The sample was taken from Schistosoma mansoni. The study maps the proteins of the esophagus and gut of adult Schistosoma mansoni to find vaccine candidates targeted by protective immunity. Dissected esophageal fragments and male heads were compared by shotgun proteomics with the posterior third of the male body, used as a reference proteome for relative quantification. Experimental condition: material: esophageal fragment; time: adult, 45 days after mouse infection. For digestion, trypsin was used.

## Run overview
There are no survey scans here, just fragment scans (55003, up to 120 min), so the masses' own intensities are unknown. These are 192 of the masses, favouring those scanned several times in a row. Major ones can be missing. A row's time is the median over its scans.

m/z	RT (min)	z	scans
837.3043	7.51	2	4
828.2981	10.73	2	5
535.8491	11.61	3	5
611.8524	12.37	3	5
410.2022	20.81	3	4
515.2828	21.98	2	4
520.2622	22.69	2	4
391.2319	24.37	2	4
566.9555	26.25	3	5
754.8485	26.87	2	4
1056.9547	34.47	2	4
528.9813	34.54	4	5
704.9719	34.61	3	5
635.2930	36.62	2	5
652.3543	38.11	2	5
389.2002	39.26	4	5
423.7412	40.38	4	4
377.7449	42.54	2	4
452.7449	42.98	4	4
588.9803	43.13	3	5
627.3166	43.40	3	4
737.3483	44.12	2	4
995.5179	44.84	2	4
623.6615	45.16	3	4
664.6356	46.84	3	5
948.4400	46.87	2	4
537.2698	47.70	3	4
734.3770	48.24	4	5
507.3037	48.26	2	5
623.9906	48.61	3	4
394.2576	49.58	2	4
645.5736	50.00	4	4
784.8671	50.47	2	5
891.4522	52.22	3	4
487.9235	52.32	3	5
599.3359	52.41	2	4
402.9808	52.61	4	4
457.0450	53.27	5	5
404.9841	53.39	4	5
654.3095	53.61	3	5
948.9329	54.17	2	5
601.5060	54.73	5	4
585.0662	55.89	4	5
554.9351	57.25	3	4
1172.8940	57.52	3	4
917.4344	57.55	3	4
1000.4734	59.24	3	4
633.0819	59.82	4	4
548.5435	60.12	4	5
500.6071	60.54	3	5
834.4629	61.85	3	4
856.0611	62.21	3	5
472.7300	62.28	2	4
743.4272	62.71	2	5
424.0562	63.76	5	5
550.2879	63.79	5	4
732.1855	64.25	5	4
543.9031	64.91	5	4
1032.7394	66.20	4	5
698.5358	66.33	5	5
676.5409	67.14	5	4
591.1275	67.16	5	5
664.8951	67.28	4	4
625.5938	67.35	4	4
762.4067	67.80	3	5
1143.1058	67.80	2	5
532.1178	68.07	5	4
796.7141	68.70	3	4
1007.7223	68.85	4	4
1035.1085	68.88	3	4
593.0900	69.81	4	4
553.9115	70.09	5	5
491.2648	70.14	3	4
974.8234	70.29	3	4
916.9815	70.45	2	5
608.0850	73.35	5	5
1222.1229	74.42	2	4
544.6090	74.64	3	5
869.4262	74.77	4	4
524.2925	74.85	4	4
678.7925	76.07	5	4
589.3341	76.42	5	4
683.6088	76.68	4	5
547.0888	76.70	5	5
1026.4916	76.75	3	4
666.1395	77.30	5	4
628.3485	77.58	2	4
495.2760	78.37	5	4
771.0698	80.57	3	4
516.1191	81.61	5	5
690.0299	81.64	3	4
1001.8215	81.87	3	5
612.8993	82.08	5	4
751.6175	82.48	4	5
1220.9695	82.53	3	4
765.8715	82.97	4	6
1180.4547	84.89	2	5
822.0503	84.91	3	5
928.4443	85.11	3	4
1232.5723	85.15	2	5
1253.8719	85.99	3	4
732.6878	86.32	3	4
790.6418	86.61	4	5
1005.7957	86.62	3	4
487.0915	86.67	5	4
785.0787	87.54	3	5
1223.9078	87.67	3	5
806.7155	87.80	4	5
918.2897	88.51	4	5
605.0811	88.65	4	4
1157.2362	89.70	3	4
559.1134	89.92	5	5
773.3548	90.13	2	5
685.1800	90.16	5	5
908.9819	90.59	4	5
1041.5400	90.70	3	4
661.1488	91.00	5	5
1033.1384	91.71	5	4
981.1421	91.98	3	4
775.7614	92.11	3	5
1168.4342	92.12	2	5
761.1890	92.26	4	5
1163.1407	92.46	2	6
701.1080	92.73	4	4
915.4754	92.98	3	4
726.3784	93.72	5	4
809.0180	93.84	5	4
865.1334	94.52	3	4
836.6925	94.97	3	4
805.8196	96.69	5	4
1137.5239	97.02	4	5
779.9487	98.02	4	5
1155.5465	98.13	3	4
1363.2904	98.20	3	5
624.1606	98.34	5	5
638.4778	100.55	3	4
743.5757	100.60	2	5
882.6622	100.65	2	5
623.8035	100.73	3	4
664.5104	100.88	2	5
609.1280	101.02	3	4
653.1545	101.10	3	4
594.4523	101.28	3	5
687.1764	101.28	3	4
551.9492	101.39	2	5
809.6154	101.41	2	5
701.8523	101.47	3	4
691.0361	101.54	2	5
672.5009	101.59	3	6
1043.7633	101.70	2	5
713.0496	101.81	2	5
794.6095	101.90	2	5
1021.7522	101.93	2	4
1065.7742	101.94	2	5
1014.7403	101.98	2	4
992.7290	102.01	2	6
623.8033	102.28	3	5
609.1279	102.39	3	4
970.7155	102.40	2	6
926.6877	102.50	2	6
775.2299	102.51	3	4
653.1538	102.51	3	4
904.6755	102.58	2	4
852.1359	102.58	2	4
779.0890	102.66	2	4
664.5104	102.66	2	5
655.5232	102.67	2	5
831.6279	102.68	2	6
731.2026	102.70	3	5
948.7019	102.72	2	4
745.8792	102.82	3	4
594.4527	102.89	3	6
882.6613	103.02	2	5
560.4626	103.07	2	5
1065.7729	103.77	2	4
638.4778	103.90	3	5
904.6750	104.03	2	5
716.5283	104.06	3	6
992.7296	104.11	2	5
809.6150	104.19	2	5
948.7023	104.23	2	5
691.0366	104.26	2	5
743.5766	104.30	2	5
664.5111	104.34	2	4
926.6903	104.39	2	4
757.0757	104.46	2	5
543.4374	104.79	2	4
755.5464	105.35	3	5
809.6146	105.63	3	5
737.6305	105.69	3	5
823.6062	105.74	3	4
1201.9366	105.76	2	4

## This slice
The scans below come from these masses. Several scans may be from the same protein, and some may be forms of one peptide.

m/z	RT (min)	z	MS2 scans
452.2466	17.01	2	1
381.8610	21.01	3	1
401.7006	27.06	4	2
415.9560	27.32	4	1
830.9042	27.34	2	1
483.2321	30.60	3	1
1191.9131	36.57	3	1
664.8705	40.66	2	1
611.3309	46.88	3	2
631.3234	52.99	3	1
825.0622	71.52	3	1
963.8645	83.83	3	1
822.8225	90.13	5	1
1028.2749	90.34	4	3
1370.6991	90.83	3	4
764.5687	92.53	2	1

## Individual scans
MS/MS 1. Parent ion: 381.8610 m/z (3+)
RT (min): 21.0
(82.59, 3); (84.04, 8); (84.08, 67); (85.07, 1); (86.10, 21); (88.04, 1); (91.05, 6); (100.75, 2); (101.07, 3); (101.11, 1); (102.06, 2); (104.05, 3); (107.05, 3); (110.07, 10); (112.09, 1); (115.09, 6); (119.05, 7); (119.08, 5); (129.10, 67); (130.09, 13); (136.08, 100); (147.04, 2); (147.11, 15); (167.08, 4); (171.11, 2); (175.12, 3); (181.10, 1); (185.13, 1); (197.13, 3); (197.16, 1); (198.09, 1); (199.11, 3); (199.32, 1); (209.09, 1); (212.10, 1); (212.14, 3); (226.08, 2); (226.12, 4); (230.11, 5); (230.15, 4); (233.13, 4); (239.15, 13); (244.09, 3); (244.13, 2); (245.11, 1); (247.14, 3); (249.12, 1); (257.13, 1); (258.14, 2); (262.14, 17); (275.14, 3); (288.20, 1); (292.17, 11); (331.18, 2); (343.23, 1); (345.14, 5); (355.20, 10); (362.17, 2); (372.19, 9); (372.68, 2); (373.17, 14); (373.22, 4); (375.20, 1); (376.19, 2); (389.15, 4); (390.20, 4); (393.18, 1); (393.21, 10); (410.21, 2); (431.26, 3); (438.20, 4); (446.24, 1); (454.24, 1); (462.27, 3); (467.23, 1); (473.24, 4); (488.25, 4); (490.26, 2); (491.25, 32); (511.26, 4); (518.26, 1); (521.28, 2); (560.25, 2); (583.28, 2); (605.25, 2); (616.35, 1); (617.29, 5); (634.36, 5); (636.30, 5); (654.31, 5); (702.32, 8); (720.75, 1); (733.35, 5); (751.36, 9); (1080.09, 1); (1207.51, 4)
Assigned peaks: 147.11: y1, 262.14: y2, 390.20: y3, 491.25: y4, 654.31: y5, 751.36: y6, 376.19: y6^2+, 292.17: b2, 393.21: b3, 490.26: b4, 129.10: y1-H2O, 130.09: y1-NH3, 244.13: y2-H2O, 245.11: y2-NH3, 372.19: y3-H2O, 373.17: y3-NH3, 733.35: y6-H2O, 275.14: b2-NH3, 375.20: b3-H2O, 473.24: b4-NH3, 462.27: a4, 171.11: TP-CO internal, 181.10: TP-H2O internal, 199.11: TP internal, 212.10: TQ-H2O internal, 212.14: KT-H2O internal, 230.11: TQ internal, 230.15: KT internal, 244.09: QD internal, 345.14: TQD internal, 362.17: TPY internal, 605.25: PYTQD internal, 84.04: imm(Q-NH3), 84.08: imm(K-NH3), 88.04: imm(D), 101.07: imm(Q), 101.11: imm(K), 136.08: imm(Y)
Call: YKTPYTQDK (very high, 99%)

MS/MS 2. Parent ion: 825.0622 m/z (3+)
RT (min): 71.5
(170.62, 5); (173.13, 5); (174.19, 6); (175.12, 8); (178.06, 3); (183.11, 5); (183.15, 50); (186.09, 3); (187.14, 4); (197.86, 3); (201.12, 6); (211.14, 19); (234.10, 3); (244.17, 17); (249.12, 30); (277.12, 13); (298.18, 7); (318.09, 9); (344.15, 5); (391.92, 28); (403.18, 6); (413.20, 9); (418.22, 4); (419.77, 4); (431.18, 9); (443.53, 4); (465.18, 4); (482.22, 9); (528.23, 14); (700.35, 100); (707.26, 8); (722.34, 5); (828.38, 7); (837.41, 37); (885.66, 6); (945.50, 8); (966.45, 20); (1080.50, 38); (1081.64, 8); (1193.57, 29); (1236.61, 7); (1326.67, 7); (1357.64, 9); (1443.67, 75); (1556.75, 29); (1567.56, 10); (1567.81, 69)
Assigned peaks: 175.12: y1, 418.22: y3, 700.35: y6, 837.41: y7, 966.45: y8, 1080.50: y9, 1193.57: y10, 1443.67: y12, 722.34: y12^2+, 1556.75: y13, 277.12: b2, 249.12: a2, 173.13: LS-CO internal, 183.11: LS-H2O internal, 183.15: PL-CO internal, 201.12: LS internal, 211.14: PL internal, 298.18: PLS internal, 318.09: SDD internal, 344.15: DDI internal, 413.20: PLSD internal, 431.18: LSDD internal, 528.23: PLSDD internal
Call: FEPLSDDIISYINEHPNAGWR (very high, 99%)

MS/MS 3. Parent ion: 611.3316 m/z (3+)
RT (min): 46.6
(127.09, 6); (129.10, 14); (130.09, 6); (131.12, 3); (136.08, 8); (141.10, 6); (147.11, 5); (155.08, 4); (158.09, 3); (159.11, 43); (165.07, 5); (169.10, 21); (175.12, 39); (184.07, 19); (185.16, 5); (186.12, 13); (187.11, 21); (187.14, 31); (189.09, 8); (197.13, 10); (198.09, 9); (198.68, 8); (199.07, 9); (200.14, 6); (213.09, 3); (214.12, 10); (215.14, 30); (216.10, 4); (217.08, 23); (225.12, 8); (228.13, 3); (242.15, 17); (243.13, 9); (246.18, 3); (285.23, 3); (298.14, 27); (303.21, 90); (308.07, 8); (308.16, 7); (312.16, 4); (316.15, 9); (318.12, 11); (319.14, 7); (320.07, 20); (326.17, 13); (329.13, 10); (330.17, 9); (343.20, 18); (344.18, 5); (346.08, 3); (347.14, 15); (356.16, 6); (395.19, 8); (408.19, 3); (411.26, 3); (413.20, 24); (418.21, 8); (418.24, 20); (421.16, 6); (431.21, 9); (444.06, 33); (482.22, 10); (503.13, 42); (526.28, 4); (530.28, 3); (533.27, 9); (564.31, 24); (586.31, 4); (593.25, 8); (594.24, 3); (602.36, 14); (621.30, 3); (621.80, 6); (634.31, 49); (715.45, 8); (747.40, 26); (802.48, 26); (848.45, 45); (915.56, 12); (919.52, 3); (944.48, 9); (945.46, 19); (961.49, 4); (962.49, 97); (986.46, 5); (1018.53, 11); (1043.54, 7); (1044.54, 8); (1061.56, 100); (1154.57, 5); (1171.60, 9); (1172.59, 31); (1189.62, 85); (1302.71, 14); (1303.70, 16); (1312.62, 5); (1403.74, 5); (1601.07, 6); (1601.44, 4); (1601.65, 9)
Assigned peaks: nothing assigned
Call: no reliable match

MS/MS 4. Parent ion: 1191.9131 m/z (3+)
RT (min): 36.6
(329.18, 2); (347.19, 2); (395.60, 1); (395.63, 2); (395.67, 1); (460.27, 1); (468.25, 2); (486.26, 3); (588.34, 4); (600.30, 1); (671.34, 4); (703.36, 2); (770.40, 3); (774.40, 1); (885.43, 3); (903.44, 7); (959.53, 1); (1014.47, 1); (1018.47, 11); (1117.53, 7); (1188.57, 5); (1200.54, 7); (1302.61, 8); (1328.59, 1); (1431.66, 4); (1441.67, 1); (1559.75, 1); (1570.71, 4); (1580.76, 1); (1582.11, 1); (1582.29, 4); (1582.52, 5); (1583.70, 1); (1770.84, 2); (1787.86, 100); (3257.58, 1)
Assigned peaks: nothing assigned
Call: no reliable match

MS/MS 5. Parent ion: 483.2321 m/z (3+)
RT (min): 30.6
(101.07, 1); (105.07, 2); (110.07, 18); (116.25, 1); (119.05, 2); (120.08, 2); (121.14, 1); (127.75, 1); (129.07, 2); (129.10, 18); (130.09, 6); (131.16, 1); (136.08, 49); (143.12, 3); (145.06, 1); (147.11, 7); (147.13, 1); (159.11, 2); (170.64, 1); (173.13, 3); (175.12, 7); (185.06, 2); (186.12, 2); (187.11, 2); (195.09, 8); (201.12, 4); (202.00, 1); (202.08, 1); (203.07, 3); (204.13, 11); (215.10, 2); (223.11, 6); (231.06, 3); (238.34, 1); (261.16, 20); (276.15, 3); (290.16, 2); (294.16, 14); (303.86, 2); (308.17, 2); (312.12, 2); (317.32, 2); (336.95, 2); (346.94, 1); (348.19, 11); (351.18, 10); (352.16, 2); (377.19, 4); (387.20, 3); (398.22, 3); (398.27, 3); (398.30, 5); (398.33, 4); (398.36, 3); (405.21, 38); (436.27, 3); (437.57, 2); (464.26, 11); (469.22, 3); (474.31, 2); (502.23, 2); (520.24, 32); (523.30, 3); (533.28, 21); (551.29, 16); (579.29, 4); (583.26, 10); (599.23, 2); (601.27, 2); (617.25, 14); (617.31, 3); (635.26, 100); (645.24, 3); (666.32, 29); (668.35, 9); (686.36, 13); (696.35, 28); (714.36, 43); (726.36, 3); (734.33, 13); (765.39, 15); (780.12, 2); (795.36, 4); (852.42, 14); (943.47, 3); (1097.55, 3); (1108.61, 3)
Assigned peaks: 147.11: y1, 204.13: y2, 261.16: y3, 348.19: y4, 405.21: y5, 520.24: y6, 635.26: y7, 734.33: y8, 294.16: b3, 351.18: b4, 464.26: b5, 551.29: b6, 714.36: b7, 130.09: y1-NH3, 186.12: y2-H2O, 187.11: y2-NH3, 387.20: y5-H2O, 502.23: y6-H2O, 617.25: y7-H2O, 533.28: b6-H2O, 696.35: b7-H2O, 129.10: a2, 436.27: a5, 523.30: a6, 686.36: a7, 145.06: GS internal, 173.13: LS-CO internal, 195.09: HG internal, 201.12: LS internal, 202.08: GSG internal, 203.07: DD-CO internal, 215.10: VD internal, 231.06: DD internal, 308.17: HGL internal, 110.07: imm(H), 136.08: imm(Y)
Call: GVHGLSYVDDGSGGK (very high, 99%)

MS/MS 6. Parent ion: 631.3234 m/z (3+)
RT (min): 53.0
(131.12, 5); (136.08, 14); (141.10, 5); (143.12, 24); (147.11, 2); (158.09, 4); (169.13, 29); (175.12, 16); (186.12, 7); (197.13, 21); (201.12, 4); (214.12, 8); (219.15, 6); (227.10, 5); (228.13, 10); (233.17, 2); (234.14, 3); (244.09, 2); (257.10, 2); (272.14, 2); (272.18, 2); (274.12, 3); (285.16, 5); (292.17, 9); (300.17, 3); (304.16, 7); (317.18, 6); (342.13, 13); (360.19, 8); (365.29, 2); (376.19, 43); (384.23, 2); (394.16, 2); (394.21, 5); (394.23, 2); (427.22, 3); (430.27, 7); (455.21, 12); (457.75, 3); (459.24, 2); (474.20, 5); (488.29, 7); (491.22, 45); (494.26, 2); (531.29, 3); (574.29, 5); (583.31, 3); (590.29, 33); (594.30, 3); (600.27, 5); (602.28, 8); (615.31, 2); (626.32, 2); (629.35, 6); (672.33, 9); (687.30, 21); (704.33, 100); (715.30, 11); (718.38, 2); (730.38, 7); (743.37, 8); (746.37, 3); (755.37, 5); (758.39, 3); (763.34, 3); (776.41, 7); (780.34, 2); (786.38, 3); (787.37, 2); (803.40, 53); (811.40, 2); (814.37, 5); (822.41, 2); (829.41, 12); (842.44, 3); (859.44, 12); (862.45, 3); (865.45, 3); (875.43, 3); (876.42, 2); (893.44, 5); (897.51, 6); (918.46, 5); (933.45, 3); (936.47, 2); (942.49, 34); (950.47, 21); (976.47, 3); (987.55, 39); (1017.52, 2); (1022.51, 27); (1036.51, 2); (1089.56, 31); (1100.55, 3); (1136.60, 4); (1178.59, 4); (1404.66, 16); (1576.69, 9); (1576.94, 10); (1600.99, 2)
Assigned peaks: 175.12: y1, 376.19: y3, 491.22: y4, 590.29: y5, 704.33: y6, 803.40: y7, 950.47: y8, 1404.66: y12, 197.13: b2, 360.19: b3, 488.29: b4, 829.41: b7, 942.49: b8, 1089.56: b9, 158.09: y1-NH3, 272.14: y2-NH3, 474.20: y4-NH3, 687.30: y6-NH3, 786.38: y7-NH3, 933.45: y8-NH3, 811.40: b7-H2O, 169.13: a2, 186.12: VN-CO internal, 214.12: VN internal, 227.10: PE internal, 292.17: YK internal, 342.13: PED internal, 455.21: PEDL internal, 602.28: PEDLF internal, 136.08: imm(Y)
Call: PVYKPEDLFVNVDSNR (very high, 99%)

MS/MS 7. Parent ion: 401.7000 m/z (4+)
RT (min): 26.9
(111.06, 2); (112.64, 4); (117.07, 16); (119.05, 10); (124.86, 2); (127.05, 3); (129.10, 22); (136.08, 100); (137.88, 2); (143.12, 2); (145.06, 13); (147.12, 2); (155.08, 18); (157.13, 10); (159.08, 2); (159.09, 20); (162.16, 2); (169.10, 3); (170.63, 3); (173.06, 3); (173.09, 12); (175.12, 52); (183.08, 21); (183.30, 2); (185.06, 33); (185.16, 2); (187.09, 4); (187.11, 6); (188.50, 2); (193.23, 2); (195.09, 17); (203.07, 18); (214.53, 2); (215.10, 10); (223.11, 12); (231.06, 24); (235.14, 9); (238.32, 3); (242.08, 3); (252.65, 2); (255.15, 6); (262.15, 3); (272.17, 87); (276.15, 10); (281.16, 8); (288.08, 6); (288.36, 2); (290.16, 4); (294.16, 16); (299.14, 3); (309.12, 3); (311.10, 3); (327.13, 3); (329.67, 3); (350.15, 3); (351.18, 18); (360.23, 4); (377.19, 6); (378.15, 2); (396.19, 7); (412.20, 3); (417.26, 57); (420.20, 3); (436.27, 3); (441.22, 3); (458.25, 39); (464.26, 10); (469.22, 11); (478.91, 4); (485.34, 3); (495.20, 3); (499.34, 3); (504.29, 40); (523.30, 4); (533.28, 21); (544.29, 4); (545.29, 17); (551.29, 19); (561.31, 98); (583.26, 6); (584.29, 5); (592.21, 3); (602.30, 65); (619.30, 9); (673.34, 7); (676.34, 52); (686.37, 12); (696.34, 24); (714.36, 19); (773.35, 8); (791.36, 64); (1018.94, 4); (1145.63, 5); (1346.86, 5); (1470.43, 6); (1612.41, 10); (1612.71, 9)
Compared with scan 5, this peptide measures about 156.10 Da heavier. Shared peaks include scan 5's b3, b4, b5, b6 and b7. Shifted by that mass: that scan's y2 to 360.23 (y3 here), y3 to 417.26 (y4 here), y4 to 504.29 (y5 here), y5 to 561.31 (y6 here), y6 to 676.34 (y7 here).
Assigned peaks: 175.12: y1, 360.23: y3, 417.26: y4, 504.29: y5, 252.65: y5^2+, 561.31: y6, 281.16: y6^2+, 676.34: y7, 791.36: y8, 396.19: y8^2+, 294.16: b3, 351.18: b4, 464.26: b5, 551.29: b6, 714.36: b7, 544.29: y6-NH3, 329.67: y7-H2O^2+, 773.35: y8-H2O, 533.28: b6-H2O, 696.34: b7-H2O, 129.10: a2, 436.27: a5, 523.30: a6, 686.37: a7, 117.07: GS-CO internal, 127.05: GS-H2O internal, 145.06: GS internal, 173.06: DG internal, 187.11: VD-CO internal, 195.09: HG internal, 203.07: DD-CO internal, 215.10: VD internal, 231.06: DD internal, 288.08: DDG internal, 136.08: imm(Y)
Call: GVHGLSYVDDGSGGKR (very high, 99%)

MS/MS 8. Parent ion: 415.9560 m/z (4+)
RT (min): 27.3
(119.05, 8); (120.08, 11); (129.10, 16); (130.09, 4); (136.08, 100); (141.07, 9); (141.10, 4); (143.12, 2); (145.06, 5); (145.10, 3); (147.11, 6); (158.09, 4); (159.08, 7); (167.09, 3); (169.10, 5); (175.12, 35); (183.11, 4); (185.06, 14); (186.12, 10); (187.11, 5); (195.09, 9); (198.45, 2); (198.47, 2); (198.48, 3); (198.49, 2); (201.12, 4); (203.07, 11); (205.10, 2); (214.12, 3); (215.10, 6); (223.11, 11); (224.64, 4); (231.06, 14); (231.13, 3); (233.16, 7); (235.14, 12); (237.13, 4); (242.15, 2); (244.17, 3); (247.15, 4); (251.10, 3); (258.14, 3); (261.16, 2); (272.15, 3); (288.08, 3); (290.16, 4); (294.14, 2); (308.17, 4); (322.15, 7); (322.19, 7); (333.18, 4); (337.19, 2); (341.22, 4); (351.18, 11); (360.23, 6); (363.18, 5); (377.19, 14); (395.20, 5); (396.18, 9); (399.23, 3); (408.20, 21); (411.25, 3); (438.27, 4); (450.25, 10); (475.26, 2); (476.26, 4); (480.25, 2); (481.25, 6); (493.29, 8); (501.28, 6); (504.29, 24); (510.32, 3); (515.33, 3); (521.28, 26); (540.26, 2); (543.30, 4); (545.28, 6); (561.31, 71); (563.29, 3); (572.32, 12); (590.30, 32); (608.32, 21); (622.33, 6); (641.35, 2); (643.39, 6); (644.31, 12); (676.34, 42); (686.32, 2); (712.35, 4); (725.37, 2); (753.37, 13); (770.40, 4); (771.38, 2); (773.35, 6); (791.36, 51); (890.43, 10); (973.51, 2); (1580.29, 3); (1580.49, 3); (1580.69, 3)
Relative to scan 7, this peptide measures about 57.02 Da heavier. The peaks in common include scan 7's y1, y3, y5, y6, y7, y8 and y8^2+. Shifted by that mass: that scan's b3 to 351.18, b4 to 408.20, b5 to 521.28, b6 to 608.32, b7 to 771.38.
Assigned peaks: 175.12: y1, 360.23: y3, 504.29: y5, 561.31: y6, 676.34: y7, 791.36: y8, 396.18: y8^2+, 890.43: y9, 214.12: b2, 351.18: b3, 408.20: b4, 521.28: b5, 608.32: b6, 771.38: b7, 158.09: y1-NH3, 543.30: y6-H2O, 272.15: y6-H2O^2+, 773.35: y8-H2O, 590.30: b6-H2O, 753.37: b7-H2O, 186.12: a2, 493.29: a5, 145.06: GS internal, 167.09: HG-CO internal, 183.11: LS-H2O internal, 187.11: VD-CO internal, 195.09: HG internal, 201.12: LS internal, 203.07: DD-CO internal, 215.10: VD internal, 223.11: SY-CO internal, 231.06: DD internal, 237.13: VH internal, 251.10: SY internal, 258.14: GLS internal, 288.08: DDG internal, 308.17: HGL internal, 395.20: HGLS internal, 136.08: imm(Y)
Call: (cam)-GVHGLSYVDDGSGGKR (moderate, 70%)

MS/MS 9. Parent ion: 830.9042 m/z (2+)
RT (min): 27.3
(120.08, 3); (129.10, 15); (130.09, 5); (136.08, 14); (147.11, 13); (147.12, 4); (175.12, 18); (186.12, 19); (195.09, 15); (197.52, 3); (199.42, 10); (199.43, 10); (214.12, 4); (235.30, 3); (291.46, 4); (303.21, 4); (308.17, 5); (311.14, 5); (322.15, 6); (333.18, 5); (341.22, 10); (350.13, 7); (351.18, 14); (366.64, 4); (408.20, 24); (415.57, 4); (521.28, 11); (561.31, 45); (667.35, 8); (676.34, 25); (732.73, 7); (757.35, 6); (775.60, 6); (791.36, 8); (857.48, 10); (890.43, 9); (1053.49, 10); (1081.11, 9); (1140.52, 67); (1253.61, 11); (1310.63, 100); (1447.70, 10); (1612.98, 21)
Against scan 7, the neutral mass is about 57.02 Da heavier. The peaks in common include that scan's y1, y6, y7 and y8. Moved by the same mass: scan 7's b3 to 351.18, b4 to 408.20, b5 to 521.28.
Assigned peaks: 175.12: y1, 303.21: y2, 561.31: y6, 676.34: y7, 791.36: y8, 890.43: y9, 1053.49: y10, 1253.61: y12, 1310.63: y13, 1447.70: y14, 214.12: b2, 351.18: b3, 408.20: b4, 521.28: b5, 186.12: a2, 195.09: HG internal, 308.17: HGL internal, 136.08: imm(Y)
Call: (cam)-GVHGLSYVDDGSGGKR (moderate, 75%)

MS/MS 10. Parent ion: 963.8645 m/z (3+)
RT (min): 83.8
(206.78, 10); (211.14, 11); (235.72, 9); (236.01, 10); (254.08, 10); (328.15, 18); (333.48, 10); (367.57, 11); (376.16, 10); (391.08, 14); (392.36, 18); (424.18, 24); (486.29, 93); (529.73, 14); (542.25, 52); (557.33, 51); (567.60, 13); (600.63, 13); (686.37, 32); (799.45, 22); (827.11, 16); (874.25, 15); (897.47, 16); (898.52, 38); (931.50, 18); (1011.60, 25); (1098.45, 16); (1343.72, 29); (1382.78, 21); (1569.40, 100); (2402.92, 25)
Assigned peaks: 486.29: y4, 557.33: y5, 686.37: y6, 799.45: y7, 898.52: y8, 1011.60: y9, 1382.78: y13, 328.15: PET internal, 542.25: PETVD internal
Call: AIPETVDPLSVSAQVVGNTLVLEAPLEK (high, 90%)

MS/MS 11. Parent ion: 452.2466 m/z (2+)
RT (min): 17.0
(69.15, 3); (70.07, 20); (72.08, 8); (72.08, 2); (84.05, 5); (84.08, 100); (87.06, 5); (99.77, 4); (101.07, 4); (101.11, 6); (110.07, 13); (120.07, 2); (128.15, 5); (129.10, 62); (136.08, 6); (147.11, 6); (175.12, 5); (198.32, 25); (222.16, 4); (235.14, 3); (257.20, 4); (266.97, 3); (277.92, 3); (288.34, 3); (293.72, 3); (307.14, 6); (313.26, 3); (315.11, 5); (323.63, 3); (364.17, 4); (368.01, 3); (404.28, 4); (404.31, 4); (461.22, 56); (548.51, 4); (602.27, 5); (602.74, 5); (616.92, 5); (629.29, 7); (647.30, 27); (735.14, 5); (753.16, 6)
Assigned peaks: 147.11: y1, 307.14: y2, 364.17: y3, 461.22: y4, 647.30: y5, 257.20: b2, 129.10: y1-H2O, 101.11: a1, 315.11: PGC(cam) internal, 70.07: imm(P), 84.08: imm(K-NH3)
Call: KKWPGC(cam)K (very high, 99%)

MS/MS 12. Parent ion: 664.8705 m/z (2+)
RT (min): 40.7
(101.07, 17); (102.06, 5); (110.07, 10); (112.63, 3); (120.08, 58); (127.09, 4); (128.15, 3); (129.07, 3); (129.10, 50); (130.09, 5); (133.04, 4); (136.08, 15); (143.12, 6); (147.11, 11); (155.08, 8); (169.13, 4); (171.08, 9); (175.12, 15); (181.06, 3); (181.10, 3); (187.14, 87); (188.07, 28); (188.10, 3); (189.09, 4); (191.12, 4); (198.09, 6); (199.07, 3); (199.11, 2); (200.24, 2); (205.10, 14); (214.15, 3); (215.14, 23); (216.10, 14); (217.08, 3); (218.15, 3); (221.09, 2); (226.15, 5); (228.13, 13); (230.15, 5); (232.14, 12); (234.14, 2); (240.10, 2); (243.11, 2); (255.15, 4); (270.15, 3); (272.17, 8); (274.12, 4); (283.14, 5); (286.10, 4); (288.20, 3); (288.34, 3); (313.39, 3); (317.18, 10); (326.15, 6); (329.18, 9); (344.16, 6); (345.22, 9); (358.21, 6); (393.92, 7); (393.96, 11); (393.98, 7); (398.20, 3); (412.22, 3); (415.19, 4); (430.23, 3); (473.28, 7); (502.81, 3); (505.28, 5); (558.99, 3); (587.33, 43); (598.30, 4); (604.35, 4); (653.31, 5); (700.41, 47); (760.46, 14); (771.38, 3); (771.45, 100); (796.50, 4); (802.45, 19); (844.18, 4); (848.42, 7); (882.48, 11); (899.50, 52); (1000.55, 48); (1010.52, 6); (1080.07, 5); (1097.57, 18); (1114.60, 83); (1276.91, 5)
Assigned peaks: 175.12: y1, 232.14: y2, 345.22: y3, 473.28: y4, 587.33: y5, 700.41: y6, 771.45: y7, 899.50: y8, 1000.55: y9, 1114.60: y10, 215.14: b2, 329.18: b3, 430.23: b4, 882.48: y8-NH3, 1097.57: y10-NH3, 412.22: b4-H2O, 187.14: a2, 188.10: NT-CO internal, 198.09: NT-H2O internal, 216.10: NT internal, 228.13: LN internal, 243.11: NQ internal, 326.15: NTQ-H2O internal, 344.16: NTQ internal, 415.19: NTQA internal, 101.07: imm(Q)
Call: TLNTQAINQLGR (very high, 99%)

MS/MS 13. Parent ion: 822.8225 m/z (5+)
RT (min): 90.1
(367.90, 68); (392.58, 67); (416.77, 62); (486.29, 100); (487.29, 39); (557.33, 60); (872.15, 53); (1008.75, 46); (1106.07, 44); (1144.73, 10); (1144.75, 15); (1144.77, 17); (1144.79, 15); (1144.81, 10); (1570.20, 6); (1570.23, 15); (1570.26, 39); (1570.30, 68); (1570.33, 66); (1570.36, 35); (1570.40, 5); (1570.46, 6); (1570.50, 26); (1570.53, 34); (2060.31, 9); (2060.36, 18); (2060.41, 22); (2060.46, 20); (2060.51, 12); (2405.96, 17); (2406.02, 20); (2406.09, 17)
Assigned peaks: 486.29: y4, 557.33: y5, 1570.33: y30^2+
Call: SSSFAEFSQSYAIPETVDPLSVSAQVVGNTLVLEAPLEK (low, 60%)

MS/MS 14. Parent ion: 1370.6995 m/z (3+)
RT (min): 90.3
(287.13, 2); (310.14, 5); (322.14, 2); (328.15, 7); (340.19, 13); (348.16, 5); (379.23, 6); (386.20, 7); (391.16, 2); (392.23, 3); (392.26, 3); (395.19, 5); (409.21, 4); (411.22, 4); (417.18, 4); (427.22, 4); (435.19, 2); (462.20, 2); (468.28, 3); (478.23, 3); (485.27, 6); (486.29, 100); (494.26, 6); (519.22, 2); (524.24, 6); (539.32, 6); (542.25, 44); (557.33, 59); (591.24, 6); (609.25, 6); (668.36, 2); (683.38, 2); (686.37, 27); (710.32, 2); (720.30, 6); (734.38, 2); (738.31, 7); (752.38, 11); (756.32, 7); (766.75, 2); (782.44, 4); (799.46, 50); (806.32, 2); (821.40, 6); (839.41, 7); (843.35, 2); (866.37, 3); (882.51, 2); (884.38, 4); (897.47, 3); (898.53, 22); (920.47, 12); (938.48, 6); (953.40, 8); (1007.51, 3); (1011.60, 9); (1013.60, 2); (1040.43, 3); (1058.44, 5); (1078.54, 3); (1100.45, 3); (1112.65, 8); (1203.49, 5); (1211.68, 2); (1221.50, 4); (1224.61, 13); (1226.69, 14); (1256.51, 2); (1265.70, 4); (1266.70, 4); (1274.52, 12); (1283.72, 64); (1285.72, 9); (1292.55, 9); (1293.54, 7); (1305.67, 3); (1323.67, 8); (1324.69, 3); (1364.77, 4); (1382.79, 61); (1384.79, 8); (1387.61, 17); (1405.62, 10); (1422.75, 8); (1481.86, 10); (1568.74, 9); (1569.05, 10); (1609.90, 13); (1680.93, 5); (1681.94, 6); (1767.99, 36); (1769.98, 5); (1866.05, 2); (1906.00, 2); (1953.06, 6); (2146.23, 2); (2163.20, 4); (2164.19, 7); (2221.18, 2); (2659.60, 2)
Against scan 10, this peptide measures about 1220.50 Da heavier. Recurring here: that scan's y4, y5, y6, y7, y8, y9 and y13.
Assigned peaks: 486.29: y4, 557.33: y5, 686.37: y6, 799.46: y7, 898.53: y8, 1011.60: y9, 1112.65: y10, 1226.69: y11, 1283.72: y12, 1382.79: y13, 1481.86: y14, 1609.90: y15, 1680.93: y16, 1767.99: y17, 2164.19: y21, 609.25: b6, 756.32: b7, 843.35: b8, 1058.44: b10, 1221.50: b11, 1292.55: b12, 1405.62: b13, 468.28: y4-H2O, 539.32: y5-H2O, 668.36: y6-H2O, 782.44: y7-NH3, 1265.70: y12-H2O, 1266.70: y12-NH3, 1364.77: y13-H2O, 683.38: y13-NH3^2+, 2146.23: y21-H2O, 391.16: b4-H2O, 462.20: b5-H2O, 591.24: b6-H2O, 738.31: b7-H2O, 953.40: b9-H2O, 1040.43: b10-H2O, 1203.49: b11-H2O, 1274.52: b12-H2O, 1387.61: b13-H2O, 287.13: SAQ internal, 310.14: PET-H2O internal, 322.14: SSF internal, 328.15: PET internal, 340.19: IPE internal, 348.16: FAE internal, 386.20: VSAQ internal, 411.22: AIPE internal, 427.22: PETV internal, 435.19: SFAE internal, 542.25: PETVD internal, 1681.94: y16 M+1
Call: SSSFAEFSQSYAIPETVDPLSVSAQVVGNTLVLEAPLEK (very high, 99%)

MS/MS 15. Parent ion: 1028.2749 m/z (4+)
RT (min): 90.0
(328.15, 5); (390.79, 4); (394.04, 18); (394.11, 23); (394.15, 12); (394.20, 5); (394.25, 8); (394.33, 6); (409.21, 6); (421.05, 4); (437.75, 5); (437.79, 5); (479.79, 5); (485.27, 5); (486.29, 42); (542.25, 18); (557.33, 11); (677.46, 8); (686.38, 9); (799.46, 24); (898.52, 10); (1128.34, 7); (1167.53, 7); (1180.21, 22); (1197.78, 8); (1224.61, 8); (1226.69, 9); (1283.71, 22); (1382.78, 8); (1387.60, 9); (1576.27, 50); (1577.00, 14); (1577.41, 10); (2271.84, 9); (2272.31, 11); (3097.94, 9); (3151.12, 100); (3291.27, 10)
The same neutral mass as scan 14, at another charge and at about the same time. Shared peaks include scan 14's y4, y5, y6, y7, y8, y11, y12 and y13.
Assigned peaks: 486.29: y4, 557.33: y5, 686.38: y6, 799.46: y7, 898.52: y8, 1226.69: y11, 1283.71: y12, 1382.78: y13, 1387.60: b13-H2O, 328.15: PET internal, 542.25: PETVD internal
Call: SSSFAEFSQSYAIPETVDPLSVSAQVVGNTLVLEAPLEK (low, 60%)

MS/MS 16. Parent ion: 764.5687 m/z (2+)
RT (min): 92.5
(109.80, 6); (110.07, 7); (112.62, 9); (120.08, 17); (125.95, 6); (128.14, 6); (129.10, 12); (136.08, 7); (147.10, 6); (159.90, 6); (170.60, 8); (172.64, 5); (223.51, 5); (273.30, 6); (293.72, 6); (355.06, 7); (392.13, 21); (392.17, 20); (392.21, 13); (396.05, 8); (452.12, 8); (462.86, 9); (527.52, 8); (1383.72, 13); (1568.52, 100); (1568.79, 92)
Assigned peaks: nothing assigned
Call: unassigned

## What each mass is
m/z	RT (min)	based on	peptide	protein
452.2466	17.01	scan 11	KKWPGC(cam)K	Cathepsin B-like cysteine proteinase (P25792)
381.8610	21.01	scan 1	YKTPYTQDK	Cathepsin B-like cysteine proteinase (P25792)
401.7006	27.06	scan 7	GVHGLSYVDDGSGGKR	Major egg antigen (P12812)
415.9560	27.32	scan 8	(cam)-GVHGLSYVDDGSGGKR (uncertain)	Major egg antigen (P12812), if the peptide is right
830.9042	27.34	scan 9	(cam)-GVHGLSYVDDGSGGKR (uncertain)	Major egg antigen (P12812), if the peptide is right
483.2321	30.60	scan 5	GVHGLSYVDDGSGGK	Major egg antigen (P12812)
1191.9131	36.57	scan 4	unknown	-
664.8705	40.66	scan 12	TLNTQAINQLGR	Syntaxin-12, putative (G4LZ54)
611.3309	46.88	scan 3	unknown	-
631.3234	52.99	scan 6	PVYKPEDLFVNVDSNR	Major egg antigen (P12812)
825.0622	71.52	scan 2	FEPLSDDIISYINEHPNAGWR	Cathepsin B-like cysteine proteinase (P25792)
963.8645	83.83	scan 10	AIPETVDPLSVSAQVVGNTLVLEAPLEK	Major egg antigen (P12812)
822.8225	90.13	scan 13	SSSFAEFSQSYAIPETVDPLSVSAQVVGNTLVLEAPLEK (uncertain)	Major egg antigen (P12812), if the peptide is right
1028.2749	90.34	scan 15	SSSFAEFSQSYAIPETVDPLSVSAQVVGNTLVLEAPLEK (uncertain)	Major egg antigen (P12812), if the peptide is right
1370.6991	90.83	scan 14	SSSFAEFSQSYAIPETVDPLSVSAQVVGNTLVLEAPLEK	Major egg antigen (P12812)
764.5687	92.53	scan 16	unknown	-

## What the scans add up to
- Scans 1, 2 and 11: 3 peptides of Cathepsin B-like cysteine proteinase (P25792). These scans cover residues 26-46, 97-103 and 224-232 of its 340 residues.
- Scans 5, 6, 7, 10 and 14: 5 peptides of Major egg antigen (P12812). These scans cover residues 253-268, 277-292 and 310-348 of its 354 residues. Scans 8, 9, 13 and 15 may belong here too.